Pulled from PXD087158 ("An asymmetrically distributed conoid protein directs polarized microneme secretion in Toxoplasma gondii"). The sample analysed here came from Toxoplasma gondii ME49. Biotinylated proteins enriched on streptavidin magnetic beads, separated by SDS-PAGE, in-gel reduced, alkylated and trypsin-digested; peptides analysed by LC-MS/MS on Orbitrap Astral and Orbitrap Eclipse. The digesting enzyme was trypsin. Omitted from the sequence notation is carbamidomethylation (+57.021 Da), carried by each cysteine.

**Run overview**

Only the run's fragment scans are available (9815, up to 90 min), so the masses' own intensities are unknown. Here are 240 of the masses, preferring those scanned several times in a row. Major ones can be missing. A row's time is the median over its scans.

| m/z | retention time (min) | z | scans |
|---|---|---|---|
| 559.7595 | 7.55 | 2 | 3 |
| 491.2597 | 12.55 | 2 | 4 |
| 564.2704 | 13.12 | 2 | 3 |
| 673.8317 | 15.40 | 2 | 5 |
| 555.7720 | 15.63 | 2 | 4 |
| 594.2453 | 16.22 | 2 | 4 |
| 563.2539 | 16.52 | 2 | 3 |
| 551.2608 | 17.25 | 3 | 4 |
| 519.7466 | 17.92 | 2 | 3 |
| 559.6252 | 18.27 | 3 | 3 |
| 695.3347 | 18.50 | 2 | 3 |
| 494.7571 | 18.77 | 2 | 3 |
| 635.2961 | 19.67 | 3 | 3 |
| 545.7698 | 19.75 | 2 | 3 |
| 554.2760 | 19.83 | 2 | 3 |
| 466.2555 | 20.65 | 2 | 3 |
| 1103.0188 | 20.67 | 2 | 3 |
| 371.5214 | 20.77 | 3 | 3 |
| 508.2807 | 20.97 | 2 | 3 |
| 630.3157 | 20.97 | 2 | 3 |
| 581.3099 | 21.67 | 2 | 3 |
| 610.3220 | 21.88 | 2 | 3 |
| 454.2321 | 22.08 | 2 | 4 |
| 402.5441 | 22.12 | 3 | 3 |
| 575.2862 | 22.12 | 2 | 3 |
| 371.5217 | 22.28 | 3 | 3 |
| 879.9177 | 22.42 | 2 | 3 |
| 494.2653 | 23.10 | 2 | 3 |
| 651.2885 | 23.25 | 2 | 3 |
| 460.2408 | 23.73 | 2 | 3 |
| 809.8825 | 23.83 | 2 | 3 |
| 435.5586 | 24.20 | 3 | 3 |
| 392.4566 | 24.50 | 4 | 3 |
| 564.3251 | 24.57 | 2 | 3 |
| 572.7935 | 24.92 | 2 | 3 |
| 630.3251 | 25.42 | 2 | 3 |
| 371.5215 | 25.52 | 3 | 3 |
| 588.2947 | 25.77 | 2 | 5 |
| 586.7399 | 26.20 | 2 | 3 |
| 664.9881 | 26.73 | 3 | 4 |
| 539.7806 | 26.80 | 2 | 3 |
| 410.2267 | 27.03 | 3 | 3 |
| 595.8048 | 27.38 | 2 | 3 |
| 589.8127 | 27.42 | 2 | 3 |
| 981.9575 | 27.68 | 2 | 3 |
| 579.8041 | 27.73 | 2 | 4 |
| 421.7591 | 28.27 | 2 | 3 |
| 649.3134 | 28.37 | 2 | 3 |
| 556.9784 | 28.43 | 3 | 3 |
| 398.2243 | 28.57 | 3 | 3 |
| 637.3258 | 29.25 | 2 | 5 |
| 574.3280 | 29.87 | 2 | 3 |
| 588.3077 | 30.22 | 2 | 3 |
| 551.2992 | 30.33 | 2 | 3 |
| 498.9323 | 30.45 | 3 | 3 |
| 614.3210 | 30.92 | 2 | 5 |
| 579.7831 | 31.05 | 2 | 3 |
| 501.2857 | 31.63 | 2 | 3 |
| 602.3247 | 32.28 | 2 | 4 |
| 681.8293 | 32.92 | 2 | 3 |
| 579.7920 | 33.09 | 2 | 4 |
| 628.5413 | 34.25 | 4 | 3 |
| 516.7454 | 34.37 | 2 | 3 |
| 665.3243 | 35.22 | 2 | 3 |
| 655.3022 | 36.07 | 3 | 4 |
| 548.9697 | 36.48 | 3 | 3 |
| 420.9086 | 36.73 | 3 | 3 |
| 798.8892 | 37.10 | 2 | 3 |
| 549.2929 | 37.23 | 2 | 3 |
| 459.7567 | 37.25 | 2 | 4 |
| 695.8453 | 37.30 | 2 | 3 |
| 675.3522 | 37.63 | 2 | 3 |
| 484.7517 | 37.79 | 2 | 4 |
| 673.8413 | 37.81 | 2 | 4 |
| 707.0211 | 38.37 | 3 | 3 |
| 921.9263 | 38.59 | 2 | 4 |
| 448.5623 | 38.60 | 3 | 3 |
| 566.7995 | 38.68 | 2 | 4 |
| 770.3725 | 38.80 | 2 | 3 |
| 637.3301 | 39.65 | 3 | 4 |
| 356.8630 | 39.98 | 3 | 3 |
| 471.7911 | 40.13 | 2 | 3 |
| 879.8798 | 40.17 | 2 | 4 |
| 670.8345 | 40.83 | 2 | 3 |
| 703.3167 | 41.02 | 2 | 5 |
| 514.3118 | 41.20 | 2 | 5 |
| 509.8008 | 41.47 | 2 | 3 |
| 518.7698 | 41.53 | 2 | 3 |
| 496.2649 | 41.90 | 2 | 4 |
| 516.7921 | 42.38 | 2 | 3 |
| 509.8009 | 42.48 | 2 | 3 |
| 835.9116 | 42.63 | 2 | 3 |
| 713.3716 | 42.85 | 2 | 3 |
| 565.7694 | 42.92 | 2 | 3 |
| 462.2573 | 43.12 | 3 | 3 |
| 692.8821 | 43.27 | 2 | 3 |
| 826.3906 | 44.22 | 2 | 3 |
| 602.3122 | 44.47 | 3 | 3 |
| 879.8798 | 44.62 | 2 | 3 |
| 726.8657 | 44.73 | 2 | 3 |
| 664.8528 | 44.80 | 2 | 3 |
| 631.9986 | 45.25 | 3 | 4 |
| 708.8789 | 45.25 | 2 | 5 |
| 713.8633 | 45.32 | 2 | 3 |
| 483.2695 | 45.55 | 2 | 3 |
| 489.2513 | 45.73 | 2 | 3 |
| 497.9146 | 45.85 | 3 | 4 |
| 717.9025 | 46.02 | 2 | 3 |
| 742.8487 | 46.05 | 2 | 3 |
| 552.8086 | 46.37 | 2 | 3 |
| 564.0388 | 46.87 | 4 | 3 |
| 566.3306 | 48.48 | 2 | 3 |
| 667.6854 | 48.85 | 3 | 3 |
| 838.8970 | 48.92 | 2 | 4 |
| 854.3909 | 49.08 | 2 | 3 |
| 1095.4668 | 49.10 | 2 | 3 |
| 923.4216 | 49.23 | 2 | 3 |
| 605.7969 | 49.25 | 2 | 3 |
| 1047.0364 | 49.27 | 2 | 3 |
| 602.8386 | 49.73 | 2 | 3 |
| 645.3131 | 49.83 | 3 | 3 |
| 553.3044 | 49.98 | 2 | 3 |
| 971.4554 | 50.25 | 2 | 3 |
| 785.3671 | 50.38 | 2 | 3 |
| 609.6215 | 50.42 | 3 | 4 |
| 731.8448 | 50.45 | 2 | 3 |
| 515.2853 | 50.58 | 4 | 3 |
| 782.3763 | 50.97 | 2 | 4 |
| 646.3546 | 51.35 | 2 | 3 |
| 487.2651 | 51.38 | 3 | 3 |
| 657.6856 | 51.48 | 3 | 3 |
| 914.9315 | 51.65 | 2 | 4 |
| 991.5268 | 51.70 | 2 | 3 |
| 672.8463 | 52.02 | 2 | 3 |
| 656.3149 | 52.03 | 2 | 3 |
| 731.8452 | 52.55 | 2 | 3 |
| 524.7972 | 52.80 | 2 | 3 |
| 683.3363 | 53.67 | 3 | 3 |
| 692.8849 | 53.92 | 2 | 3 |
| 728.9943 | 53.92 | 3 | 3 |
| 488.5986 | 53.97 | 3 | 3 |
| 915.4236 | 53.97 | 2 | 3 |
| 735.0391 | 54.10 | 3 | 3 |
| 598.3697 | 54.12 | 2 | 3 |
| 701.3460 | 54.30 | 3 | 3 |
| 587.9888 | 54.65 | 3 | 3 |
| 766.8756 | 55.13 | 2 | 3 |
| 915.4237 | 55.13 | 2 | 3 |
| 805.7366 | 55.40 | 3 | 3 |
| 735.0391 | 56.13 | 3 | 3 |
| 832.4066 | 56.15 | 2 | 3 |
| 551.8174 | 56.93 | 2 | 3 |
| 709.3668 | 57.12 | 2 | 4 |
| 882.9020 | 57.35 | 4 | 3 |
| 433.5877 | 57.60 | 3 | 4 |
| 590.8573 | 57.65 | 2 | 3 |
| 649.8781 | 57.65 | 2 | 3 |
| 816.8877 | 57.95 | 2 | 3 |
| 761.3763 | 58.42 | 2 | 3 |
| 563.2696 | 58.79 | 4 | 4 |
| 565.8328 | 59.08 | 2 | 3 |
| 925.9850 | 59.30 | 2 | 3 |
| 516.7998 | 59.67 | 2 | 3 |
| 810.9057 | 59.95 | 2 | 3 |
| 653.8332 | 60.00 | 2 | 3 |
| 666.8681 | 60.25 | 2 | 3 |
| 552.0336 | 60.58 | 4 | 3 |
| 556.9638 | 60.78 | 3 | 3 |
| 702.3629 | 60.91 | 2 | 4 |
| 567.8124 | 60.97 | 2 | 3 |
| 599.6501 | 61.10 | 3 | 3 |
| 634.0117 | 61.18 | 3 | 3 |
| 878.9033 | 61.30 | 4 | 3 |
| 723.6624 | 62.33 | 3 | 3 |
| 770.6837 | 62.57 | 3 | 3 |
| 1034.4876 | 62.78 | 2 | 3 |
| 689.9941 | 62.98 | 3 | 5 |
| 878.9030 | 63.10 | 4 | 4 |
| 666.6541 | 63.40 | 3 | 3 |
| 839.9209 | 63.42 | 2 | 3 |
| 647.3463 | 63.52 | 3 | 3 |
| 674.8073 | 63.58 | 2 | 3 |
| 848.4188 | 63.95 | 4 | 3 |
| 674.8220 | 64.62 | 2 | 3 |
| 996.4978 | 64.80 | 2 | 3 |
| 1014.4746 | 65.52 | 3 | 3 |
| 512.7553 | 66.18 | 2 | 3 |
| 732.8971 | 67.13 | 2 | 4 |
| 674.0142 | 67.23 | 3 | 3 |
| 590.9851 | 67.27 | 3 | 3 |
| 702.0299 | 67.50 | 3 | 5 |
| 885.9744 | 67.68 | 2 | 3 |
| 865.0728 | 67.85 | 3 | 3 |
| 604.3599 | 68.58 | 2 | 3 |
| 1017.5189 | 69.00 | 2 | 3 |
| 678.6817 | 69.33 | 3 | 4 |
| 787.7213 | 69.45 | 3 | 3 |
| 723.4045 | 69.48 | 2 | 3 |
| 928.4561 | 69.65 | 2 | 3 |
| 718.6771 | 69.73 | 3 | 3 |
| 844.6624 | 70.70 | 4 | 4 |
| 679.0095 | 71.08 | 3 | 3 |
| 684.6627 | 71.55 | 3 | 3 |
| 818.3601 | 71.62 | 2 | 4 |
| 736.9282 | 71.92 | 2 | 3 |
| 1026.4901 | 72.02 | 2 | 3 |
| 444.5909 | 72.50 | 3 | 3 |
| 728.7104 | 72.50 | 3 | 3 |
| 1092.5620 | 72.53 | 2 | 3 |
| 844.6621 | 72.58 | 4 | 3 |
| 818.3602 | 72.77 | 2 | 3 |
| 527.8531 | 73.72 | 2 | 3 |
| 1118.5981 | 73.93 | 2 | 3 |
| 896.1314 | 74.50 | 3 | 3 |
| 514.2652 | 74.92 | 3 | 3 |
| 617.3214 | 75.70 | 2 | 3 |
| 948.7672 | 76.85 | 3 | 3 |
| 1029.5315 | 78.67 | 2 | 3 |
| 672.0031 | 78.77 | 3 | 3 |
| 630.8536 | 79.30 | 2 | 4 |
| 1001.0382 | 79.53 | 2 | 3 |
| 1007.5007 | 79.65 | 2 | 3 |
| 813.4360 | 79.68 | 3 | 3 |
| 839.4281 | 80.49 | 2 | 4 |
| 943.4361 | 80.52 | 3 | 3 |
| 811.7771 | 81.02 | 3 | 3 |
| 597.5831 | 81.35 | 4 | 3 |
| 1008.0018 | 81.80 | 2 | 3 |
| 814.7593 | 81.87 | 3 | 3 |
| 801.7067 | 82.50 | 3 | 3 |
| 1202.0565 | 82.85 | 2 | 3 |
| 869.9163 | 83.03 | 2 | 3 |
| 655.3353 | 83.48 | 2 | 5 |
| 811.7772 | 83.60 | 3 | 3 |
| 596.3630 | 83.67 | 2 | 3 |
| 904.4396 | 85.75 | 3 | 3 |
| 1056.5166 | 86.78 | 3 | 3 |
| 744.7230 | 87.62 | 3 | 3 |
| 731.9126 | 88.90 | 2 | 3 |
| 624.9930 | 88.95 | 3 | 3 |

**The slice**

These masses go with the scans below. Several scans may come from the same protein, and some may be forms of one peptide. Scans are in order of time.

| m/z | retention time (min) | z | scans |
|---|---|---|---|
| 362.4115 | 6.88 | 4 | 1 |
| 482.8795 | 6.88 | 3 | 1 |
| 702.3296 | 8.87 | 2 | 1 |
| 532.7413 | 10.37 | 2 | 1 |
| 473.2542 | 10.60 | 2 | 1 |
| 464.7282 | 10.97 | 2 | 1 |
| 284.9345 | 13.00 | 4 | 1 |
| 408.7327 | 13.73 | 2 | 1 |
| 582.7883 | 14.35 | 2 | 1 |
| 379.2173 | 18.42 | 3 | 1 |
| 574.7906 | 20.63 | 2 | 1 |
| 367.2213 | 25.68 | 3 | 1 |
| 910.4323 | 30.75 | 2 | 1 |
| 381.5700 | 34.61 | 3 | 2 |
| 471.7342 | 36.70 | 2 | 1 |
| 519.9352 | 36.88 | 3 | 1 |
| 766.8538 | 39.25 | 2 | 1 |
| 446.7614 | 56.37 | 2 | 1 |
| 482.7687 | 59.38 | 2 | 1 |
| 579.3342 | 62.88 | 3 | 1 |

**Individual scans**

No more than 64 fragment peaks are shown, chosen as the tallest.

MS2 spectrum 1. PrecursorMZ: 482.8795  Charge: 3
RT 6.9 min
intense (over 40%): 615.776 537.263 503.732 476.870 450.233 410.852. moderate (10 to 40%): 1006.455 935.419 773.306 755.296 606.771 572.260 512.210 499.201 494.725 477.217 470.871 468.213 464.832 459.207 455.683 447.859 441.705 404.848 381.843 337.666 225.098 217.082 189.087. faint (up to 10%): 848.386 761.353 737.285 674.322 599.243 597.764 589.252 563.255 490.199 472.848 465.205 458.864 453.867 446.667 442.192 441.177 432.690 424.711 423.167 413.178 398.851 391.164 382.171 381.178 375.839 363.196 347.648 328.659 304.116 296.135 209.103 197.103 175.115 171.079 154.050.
Suggested sequence: SESHASSSHSSSTR (almost certain, 99%)
Fragment ions: 189.087 is a2, 197.103 is internal-SH-28, 209.103 is internal-HA, 217.082 is b2, 225.098 is internal-SH, 296.135 is internal-SHA, 304.116 is b3, 328.659 is y6-18^2, 337.666 is y6^2, 363.196 is y3, 381.178 is y7^2, 381.843 is y11^3, 410.852 is y12^3, 413.178 is a4, 423.167 is b4-18, 441.177 is b4, 450.233 is y4, 453.867 is y13^3, 455.683 is b9^2, 459.207 is y9-18^2, 468.213 is y9^2, 476.870 is p-18^3, 490.199 is b10-18^2, 494.725 is y10-18^2, 499.201 is b10^2, 503.732 is y10^2, 512.210 is b5, 537.263 is y5, 563.255 is y11-18^2, 572.260 is y11^2, 599.243 is b6, 606.771 is y12-18^2, 615.776 is y12^2, 674.322 is y6, 755.296 is b8-18, 761.353 is y7, 773.306 is b8, 848.386 is y8, 935.419 is y9, 1006.455 is y10

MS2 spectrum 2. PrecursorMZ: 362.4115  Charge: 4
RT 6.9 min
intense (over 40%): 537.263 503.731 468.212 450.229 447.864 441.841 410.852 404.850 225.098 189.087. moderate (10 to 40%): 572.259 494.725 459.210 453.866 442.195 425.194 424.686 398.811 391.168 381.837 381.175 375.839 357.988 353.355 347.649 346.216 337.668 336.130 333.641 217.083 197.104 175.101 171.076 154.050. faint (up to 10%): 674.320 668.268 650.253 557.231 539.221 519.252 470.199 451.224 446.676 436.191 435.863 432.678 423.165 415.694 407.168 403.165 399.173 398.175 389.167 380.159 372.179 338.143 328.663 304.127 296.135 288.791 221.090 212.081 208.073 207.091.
The same neutral mass as scan 1, in a different charge state and at about the same time. Shared peaks include that scan's y6^2, y7^2, y9^2, y10^2, y11^2, y11^3, y12^3 and y13^3.
Suggested sequence: SESHASSSHSSSTR (almost certain, 99%)
Fragment ions: 189.087 is a2, 197.104 is internal-SH-28, 212.081 is b4-18^2, 217.083 is b2, 221.090 is b4^2, 225.098 is internal-SH, 296.135 is internal-SHA, 304.127 is b9^3, 328.663 is y6-18^2, 337.668 is y6^2, 372.179 is y7-18^2, 381.175 is y7^2, 381.837 is y11^3, 410.852 is y12^3, 415.694 is y8-18^2, 423.165 is b4-18, 446.676 is b9-18^2, 450.229 is y4, 453.866 is y13^3, 459.210 is y9-18^2, 468.212 is y9^2, 494.725 is y10-18^2, 503.731 is y10^2, 519.252 is y5-18, 537.263 is y5, 572.259 is y11^2, 668.268 is b7-18, 674.320 is y6

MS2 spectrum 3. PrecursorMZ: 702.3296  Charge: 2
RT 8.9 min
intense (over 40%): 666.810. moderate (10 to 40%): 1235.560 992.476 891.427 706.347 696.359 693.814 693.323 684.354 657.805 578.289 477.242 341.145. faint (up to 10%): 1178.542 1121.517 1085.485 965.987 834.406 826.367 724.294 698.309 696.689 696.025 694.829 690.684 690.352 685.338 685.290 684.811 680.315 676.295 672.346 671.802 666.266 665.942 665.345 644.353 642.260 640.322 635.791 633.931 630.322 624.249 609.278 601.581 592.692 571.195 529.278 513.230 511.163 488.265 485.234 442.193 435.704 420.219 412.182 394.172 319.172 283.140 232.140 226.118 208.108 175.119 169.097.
Suggested sequence: APGGETGQQTGTSGR (almost certain, 99%)
Fragment ions: 169.097 is b2, 175.119 is y1, 208.108 is b3-18, 226.118 is b3, 232.140 is y2, 283.140 is b4, 319.172 is y3, 341.145 is internal-PGGE, 394.172 is b5-18, 412.182 is b5, 420.219 is y4, 442.193 is internal-PGGET, 477.242 is y5, 485.234 is a6, 513.230 is b6, 578.289 is y6, 609.278 is y13-18^2, 657.805 is y14-18^2, 666.810 is y14^2, 693.323 is p-18^2, 693.814 is p-17^2, 698.309 is b8, 706.347 is y7, 826.367 is b9, 834.406 is y8, 891.427 is y9, 992.476 is y10, 1085.485 is b12, 1121.517 is y11, 1178.542 is y12, 1235.560 is y13

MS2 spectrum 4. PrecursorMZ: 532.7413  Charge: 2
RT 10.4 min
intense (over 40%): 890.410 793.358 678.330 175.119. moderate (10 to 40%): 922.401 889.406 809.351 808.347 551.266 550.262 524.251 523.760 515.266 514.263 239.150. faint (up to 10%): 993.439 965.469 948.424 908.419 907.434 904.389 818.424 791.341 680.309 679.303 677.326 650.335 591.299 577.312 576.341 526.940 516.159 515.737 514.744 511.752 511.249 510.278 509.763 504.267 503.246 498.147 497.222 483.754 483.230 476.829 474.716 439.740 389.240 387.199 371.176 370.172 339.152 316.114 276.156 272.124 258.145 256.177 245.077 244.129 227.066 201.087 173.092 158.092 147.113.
Suggested sequence: AAEDSSDIEK (almost certain, 99%)
Fragment ions: 147.113 is y1, 244.129 is a3, 258.145 is y2-18, 272.124 is b3, 276.156 is y2, 316.114 is internal-AED, 389.240 is y3, 497.222 is y9^2, 504.267 is y4, 591.299 is y5, 678.330 is y6, 793.358 is y7, 904.389 is y8-18, 922.401 is y8, 993.439 is y9

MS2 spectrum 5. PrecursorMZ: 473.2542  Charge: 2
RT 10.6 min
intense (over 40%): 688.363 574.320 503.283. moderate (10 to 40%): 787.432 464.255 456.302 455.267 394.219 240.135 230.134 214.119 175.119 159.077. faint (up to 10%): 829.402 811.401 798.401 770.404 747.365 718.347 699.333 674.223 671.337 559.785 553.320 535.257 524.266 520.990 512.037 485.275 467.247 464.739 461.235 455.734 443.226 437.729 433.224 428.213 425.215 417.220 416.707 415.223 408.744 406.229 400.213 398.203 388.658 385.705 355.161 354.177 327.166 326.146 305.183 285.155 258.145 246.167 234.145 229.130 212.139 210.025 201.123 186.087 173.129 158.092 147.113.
Suggested sequence: GTVNAPTASK (almost certain, 99%)
Fragment ions: 147.113 is y1, 158.092 is internal-NA-28, 159.077 is b2, 173.129 is internal-TV-28, 186.087 is internal-NA, 201.123 is internal-TV, 214.119 is internal-VN, 234.145 is y2, 240.135 is b3-18, 258.145 is b3, 285.155 is internal-VNA, 305.183 is y3, 354.177 is b4-18, 355.161 is b4-17, 385.705 is y8-17^2, 394.219 is y8^2, 406.229 is y4, 425.215 is b5-18, 443.226 is b5, 464.739 is p-17^2, 485.275 is y5-18, 503.283 is y5, 574.320 is y6, 671.337 is y7-17, 688.363 is y7, 770.404 is y8-17, 787.432 is y8

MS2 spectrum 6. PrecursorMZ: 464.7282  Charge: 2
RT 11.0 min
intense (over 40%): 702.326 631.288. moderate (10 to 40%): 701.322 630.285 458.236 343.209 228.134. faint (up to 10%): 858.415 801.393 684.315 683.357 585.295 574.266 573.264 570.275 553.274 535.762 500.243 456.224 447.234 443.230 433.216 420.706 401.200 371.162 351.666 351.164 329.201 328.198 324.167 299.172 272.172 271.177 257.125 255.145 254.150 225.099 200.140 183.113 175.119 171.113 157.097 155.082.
Suggested sequence: AGVAGDDAPR (almost certain, 99%)
Fragment ions: 175.119 is y1, 200.140 is a3, 228.134 is b3, 255.145 is y2-17, 271.177 is a4, 272.172 is y2, 299.172 is b4, 343.209 is y3, 351.164 is y7^2, 458.236 is y4, 573.264 is y5, 630.285 is y6, 701.322 is y7

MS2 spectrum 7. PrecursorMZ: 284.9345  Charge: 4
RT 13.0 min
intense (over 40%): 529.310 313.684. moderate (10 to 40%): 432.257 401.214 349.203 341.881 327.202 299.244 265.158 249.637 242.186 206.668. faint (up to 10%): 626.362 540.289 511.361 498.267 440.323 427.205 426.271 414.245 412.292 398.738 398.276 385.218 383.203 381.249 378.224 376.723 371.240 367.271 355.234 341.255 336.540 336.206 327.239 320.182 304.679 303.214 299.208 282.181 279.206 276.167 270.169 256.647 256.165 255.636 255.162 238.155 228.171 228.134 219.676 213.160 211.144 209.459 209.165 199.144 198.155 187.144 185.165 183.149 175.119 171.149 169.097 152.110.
Suggested sequence: IKVVAPPERK (almost certain, 99%)
Fragment ions: 152.110 is y2^2, 169.097 is internal-AP, 171.149 is internal-VV-28, 199.144 is internal-VV, 209.459 is y5^3, 228.171 is internal-KV, 242.186 is b2, 256.647 is y4-17^2, 265.158 is y4^2, 303.214 is y2, 304.679 is y5-18^2, 313.684 is y5^2, 327.239 is internal-KVV, 341.255 is b3, 341.881 is y9^3, 349.203 is y6^2, 383.203 is internal-PER, 398.276 is internal-KVVA, 398.738 is y7^2, 414.245 is y3-18, 432.257 is y3, 440.323 is b4, 511.361 is b5, 529.310 is y4, 626.362 is y5

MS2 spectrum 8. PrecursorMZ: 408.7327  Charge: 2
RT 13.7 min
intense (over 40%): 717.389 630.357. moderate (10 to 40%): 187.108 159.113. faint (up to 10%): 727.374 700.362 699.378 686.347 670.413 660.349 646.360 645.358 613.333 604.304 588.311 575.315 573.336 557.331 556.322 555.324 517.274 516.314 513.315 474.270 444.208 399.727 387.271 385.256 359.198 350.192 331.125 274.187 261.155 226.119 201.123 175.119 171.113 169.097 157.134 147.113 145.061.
Suggested sequence: VSGGEIVR (almost certain, 99%)
Fragment ions: 145.061 is internal-SG, 159.113 is a2, 169.097 is b2-18, 175.119 is y1, 187.108 is b2, 226.119 is b3-18, 274.187 is y2, 331.125 is internal-SGGE, 350.192 is y7-18^2, 359.198 is y7^2, 387.271 is y3, 399.727 is p-18^2, 516.314 is y4, 555.324 is y5-18, 573.336 is y5, 613.333 is y6-17, 630.357 is y6, 699.378 is y7-18, 700.362 is y7-17, 717.389 is y7

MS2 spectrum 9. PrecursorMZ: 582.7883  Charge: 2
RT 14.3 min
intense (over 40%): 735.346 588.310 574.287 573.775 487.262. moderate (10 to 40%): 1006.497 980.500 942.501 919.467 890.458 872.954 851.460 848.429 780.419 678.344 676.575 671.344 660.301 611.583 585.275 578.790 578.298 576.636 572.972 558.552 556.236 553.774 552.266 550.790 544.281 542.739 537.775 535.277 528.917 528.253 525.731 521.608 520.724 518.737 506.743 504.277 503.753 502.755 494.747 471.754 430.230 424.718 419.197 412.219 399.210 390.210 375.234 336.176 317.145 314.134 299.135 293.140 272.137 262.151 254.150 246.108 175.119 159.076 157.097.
Suggested sequence: SASALM[Oxidation]TPQSR (almost certain, 99%)
Fragment ions: 159.076 is b2, 175.119 is y1, 246.108 is b3, 262.151 is y2, 299.135 is b4-18, 317.145 is b4, 390.210 is y3, 412.219 is b5-18, 419.197 is internal-SALM[Oxidation], 424.718 is y7^2, 430.230 is b5, 471.754 is y9-64^2, 487.262 is y4, 494.747 is y9-18^2, 503.753 is y9^2, 550.790 is p-64^2, 588.310 is y5, 660.301 is b7-18, 671.344 is y6-64, 735.346 is y6, 848.429 is y7, 919.467 is y8, 942.501 is y9-64, 1006.497 is y9

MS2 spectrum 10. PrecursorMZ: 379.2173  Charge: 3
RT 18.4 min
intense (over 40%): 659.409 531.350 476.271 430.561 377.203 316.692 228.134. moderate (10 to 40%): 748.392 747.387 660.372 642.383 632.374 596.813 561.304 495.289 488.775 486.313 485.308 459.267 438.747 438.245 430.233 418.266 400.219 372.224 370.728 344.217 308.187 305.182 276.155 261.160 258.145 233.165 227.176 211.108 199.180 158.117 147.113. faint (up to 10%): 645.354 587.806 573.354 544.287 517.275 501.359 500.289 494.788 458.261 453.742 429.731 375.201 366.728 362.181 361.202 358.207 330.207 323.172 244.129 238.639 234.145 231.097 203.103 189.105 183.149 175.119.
Suggested sequence: FIKDGVVTEK (almost certain, 99%)
Fragment ions: 147.113 is y1, 189.105 is y3^2, 233.165 is a2, 238.639 is y4^2, 244.129 is b4-17^2, 258.145 is y2-18, 261.160 is b2, 276.155 is y2, 372.224 is b3-17, 377.203 is y3, 400.219 is internal-KDGV, 429.731 is y8-17^2, 438.245 is y8^2, 438.747 is y8^2 iso1, 458.261 is y4-18, 476.271 is y4, 494.788 is y9^2, 561.304 is b5, 632.374 is a6, 660.372 is b6, 747.387 is y7

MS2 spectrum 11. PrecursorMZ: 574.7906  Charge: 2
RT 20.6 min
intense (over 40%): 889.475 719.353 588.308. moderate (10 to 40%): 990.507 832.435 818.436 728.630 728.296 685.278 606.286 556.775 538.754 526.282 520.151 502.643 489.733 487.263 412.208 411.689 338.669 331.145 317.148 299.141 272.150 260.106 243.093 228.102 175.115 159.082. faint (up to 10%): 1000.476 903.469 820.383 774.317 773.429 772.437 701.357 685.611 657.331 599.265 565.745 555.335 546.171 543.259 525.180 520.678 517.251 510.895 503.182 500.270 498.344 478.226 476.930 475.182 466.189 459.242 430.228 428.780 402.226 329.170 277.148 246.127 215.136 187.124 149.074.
Compared with scan 9, the neutral mass is about 16.00 Da lighter. Recurring here: scan 9's b4, b5, y4 and y5. Shifted by that mass: that scan's y6 to 719.353, y7 to 832.435, y8 to 903.469, y9 to 990.507.
Suggested sequence: SASALMTPQSR (almost certain, 99%)
Fragment ions: 228.102 is b3-18, 299.141 is b4-18, 317.148 is b4, 430.228 is b5, 487.263 is y4, 543.259 is b6-18, 588.308 is y5, 719.353 is y6, 832.435 is y7, 903.469 is y8, 990.507 is y9

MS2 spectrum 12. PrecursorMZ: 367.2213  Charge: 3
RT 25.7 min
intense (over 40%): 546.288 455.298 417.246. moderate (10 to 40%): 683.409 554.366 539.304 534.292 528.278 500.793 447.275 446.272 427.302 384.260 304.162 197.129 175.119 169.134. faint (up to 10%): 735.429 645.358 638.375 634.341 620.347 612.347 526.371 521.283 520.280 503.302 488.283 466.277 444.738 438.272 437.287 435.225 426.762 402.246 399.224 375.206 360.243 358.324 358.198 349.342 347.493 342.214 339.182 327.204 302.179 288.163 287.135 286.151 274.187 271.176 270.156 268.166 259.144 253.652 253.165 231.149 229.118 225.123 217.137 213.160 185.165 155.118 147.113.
Suggested sequence: KAALAVELER (almost certain, 99%)
Fragment ions: 175.119 is y1, 229.118 is internal-VE, 253.165 is b3-18, 271.176 is b3, 286.151 is y2-18, 287.135 is y2-17, 304.162 is y2, 327.204 is internal-AALA, 384.260 is b4, 417.246 is y3, 427.302 is a5, 437.287 is b5-18, 438.272 is b5-17, 455.298 is b5, 526.371 is a6, 528.278 is y4-18, 546.288 is y4, 554.366 is b6, 645.358 is y5, 683.409 is b7

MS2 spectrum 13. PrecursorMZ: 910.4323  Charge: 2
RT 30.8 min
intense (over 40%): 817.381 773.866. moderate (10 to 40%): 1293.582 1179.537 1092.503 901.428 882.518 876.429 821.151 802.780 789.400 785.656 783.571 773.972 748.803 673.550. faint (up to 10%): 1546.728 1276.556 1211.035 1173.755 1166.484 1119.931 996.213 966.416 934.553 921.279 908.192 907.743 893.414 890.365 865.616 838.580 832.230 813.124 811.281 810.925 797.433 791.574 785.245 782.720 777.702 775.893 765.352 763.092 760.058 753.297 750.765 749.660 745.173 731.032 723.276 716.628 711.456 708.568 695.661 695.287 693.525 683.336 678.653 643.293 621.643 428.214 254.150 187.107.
Suggested sequence: SVSPGVNSESSPSDELTK (highly likely, 90%)
Fragment ions: 187.107 is b2, 254.150 is internal-PGV, 428.214 is b5, 643.293 is internal-PSDELT, 765.352 is y15-17^2, 773.866 is y15^2, 789.400 is y7, 817.381 is y16^2, 876.429 is y8, 901.428 is p-18^2, 1092.503 is y10, 1179.537 is y11, 1276.556 is y12-17, 1293.582 is y12, 1546.728 is y15

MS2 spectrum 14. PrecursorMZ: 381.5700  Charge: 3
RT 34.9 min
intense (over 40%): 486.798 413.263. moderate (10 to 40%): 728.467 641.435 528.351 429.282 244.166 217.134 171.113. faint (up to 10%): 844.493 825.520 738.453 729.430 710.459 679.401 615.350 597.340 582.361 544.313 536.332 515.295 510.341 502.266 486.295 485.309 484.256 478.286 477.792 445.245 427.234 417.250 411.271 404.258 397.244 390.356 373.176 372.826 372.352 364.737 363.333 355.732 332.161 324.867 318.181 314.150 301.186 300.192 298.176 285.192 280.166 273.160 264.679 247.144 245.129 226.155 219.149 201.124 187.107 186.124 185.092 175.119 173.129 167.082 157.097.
Suggested sequence: AVFPSIVGKPK (almost certain, 99%)
Fragment ions: 157.097 is internal-VG, 167.082 is internal-PS-18, 171.113 is b2, 173.129 is internal-SI-28, 185.092 is internal-PS, 186.124 is internal-GK, 201.124 is internal-SI, 217.134 is internal-FP-28, 219.149 is internal-VF-28, 226.155 is y2-18, 244.166 is y2, 245.129 is internal-FP, 247.144 is internal-VF, 264.679 is y5^2, 280.166 is internal-PSI-18, 285.192 is internal-VGK, 298.176 is internal-PSI, 300.192 is internal-SIV, 314.150 is internal-FPS-18, 318.181 is b3, 324.867 is y9^3, 332.161 is internal-FPS, 355.732 is y7-18^2, 364.737 is y7^2, 397.244 is internal-PSIV, 404.258 is y8-18^2, 411.271 is y4-18, 413.263 is y8^2, 429.282 is y4, 445.245 is internal-FPSI, 477.792 is y9-18^2, 478.286 is y9-17^2, 484.256 is b5-18, 486.798 is y9^2, 502.266 is b5, 528.351 is y5, 536.332 is y10^2, 582.361 is internal-PSIVGK, 597.340 is b6-18, 615.350 is b6, 641.435 is y6, 710.459 is y7-18, 728.467 is y7, 825.520 is y8

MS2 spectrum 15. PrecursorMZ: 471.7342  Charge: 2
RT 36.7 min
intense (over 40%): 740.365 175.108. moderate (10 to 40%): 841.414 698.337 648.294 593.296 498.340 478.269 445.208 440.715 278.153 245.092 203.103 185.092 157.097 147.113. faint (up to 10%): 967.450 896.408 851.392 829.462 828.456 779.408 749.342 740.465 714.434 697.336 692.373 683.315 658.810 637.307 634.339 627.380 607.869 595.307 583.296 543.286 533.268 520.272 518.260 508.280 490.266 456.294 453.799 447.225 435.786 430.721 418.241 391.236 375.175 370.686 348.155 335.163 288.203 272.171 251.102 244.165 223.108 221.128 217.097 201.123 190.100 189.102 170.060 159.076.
Suggested sequence: TTFDSIMK (almost certain, 99%)
Fragment ions: 147.113 is y1, 175.108 is a2, 185.092 is b2-18, 201.123 is internal-SI, 203.103 is b2, 278.153 is y2, 370.686 is y6^2, 391.236 is y3, 478.269 is y4, 593.296 is y5, 740.365 is y6, 841.414 is y7

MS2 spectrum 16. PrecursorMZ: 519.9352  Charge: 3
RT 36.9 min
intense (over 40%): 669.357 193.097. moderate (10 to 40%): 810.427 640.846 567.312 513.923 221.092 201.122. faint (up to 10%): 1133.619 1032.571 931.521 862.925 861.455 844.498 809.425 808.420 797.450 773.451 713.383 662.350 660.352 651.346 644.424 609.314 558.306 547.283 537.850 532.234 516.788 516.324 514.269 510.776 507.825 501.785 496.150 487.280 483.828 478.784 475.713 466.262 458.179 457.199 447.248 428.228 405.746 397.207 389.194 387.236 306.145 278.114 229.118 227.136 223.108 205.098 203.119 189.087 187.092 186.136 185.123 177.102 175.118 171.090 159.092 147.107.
Suggested sequence: GYGFTTSAEKEIVR (almost certain, 99%)
Fragment ions: 175.118 is y1, 177.102 is internal-GF-28, 189.087 is internal-TS, 193.097 is a2, 205.098 is internal-GF, 221.092 is b2, 278.114 is b3, 306.145 is internal-GFT, 466.262 is y8^2, 516.788 is y9^2, 558.306 is y10-18^2, 567.312 is y10^2, 640.846 is y11^2, 660.352 is y12-18^2, 669.357 is y12^2, 773.451 is y6, 931.521 is y8, 1032.571 is y9, 1133.619 is y10

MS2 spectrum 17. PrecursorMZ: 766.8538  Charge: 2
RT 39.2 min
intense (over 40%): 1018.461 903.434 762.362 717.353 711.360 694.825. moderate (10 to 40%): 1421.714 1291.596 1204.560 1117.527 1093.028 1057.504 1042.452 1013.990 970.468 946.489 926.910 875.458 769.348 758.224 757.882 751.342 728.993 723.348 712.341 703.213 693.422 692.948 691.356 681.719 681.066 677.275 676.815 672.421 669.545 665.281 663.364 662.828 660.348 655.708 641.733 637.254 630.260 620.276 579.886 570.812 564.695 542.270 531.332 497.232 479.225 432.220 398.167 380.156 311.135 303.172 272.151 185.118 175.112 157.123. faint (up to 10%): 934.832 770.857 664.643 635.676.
Suggested sequence: SGPSSVDWGEVEQR (almost certain, 99%)
Fragment ions: 311.135 is b4-18, 398.167 is b5-18, 432.220 is y3, 497.232 is b6-18, 694.825 is y12^2, 717.353 is y6, 903.434 is y7, 1018.461 is y8, 1117.527 is y9, 1204.560 is y10, 1291.596 is y11

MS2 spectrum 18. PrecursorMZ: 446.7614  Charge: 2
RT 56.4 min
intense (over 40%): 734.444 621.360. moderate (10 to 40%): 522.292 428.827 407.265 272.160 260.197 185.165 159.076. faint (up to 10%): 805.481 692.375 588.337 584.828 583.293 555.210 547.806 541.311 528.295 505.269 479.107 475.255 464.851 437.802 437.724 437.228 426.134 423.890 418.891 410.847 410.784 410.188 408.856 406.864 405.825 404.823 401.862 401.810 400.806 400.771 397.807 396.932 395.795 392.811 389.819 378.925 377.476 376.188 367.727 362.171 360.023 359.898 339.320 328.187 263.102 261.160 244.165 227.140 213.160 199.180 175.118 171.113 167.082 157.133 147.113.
Suggested sequence: SALVDFLK (almost certain, 99%)
Fragment ions: 147.113 is y1, 159.076 is b2, 185.165 is internal-LV-28, 213.160 is internal-LV, 244.165 is a3, 260.197 is y2, 261.160 is internal-FL, 263.102 is internal-DF, 272.160 is b3, 328.187 is internal-LVD, 362.171 is internal-VDF, 367.727 is y6^2, 376.188 is internal-DFL, 407.265 is y3, 475.255 is internal-LVDF, 505.269 is y4-17, 522.292 is y4, 621.360 is y5, 734.444 is y6, 805.481 is y7

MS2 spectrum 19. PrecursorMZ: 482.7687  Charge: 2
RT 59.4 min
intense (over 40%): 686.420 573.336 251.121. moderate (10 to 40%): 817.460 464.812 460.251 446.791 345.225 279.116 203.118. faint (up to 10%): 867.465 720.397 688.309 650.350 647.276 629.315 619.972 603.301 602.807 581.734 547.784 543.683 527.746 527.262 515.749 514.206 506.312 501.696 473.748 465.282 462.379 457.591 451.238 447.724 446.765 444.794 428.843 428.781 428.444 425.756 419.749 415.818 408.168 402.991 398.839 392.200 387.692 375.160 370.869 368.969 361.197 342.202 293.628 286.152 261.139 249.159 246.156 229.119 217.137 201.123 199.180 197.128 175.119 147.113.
Suggested sequence: FMLLDVAR (almost certain, 99%)
Fragment ions: 175.119 is y1, 201.123 is internal-LD-28, 229.119 is internal-LD, 246.156 is y2, 251.121 is a2, 279.116 is b2, 342.202 is internal-LLD, 345.225 is y3, 392.200 is b3, 460.251 is y4, 573.336 is y5, 686.420 is y6, 817.460 is y7

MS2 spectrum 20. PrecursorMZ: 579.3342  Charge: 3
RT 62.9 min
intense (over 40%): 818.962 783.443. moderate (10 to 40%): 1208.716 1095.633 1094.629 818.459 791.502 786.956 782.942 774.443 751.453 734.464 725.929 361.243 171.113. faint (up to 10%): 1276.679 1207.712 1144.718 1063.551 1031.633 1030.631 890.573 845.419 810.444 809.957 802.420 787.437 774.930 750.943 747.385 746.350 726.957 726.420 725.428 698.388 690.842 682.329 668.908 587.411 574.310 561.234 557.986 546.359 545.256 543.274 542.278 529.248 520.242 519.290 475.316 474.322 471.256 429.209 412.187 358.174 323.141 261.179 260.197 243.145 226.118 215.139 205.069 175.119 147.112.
Suggested sequence: unknown

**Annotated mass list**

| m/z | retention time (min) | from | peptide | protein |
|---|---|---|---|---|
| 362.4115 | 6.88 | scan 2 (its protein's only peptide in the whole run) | SESHASSSHSSSTR | Small acidic protein-like domain-containing protein (S8G4Z1) (rests on one peptide) |
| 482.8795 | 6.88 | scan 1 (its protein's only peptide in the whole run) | SESHASSSHSSSTR | Small acidic protein-like domain-containing protein (S8G4Z1) (rests on one peptide) |
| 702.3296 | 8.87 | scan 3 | APGGETGQQTGTSGR | ROP39 |
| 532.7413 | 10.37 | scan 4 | AAEDSSDIEK | ACT1 |
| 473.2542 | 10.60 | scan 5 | GTVNAPTASK | Uncharacterized protein (A0A125YIE5) |
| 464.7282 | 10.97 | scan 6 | AGVAGDDAPR | ACT1 |
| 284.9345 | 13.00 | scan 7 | IKVVAPPERK | ACT1 |
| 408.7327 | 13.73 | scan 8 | VSGGEIVR | LDH1 |
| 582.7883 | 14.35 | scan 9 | SASALM[Oxidation]TPQSR | Uncharacterized protein (A0A125YIE5) |
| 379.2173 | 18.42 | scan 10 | FIKDGVVTEK | LDH1 |
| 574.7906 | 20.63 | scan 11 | SASALMTPQSR | Uncharacterized protein (A0A125YIE5) |
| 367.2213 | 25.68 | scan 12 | KAALAVELER | Uncharacterized protein (A0A125YIE5) |
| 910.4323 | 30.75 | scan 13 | SVSPGVNSESSPSDELTK | Uncharacterized protein (A0A125YIE5) |
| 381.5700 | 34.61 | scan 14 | AVFPSIVGKPK | ACT1 |
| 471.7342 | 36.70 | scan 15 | TTFDSIMK | ACT1 |
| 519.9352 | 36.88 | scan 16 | GYGFTTSAEKEIVR | ACT1 |
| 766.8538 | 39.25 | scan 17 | SGPSSVDWGEVEQR | Uncharacterized protein (A0A125YIE5) |
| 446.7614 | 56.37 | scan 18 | SALVDFLK | Nuclear factor NF3 (A0A125YQM3) |
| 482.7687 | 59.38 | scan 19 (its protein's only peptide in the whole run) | FMLLDVAR | Myosin-D (Q9XYF6) (rests on one peptide) |
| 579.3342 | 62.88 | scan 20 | unassigned | - |

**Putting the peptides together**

- Scans 4, 6, 7, 14, 15 and 16: 6 peptides of Actin (ACT1, P53476). These scans cover residues 20-40, 198-211, 230-239, 278-285 and 328-337 of its 376 residues.
- Scans 5, 9, 11, 12, 13 and 17: 5 peptides of Uncharacterized protein (TGME49_250820, A0A125YIE5). These scans cover residues 44-54, 171-180, 279-292, 485-494 and 539-556 of its 1156 residues.
- Scans 8 and 10: 2 peptides of L-lactate dehydrogenase (LDH1, A0A125YWC9). These scans cover residues 209-218 and 229-236 of its 329 residues.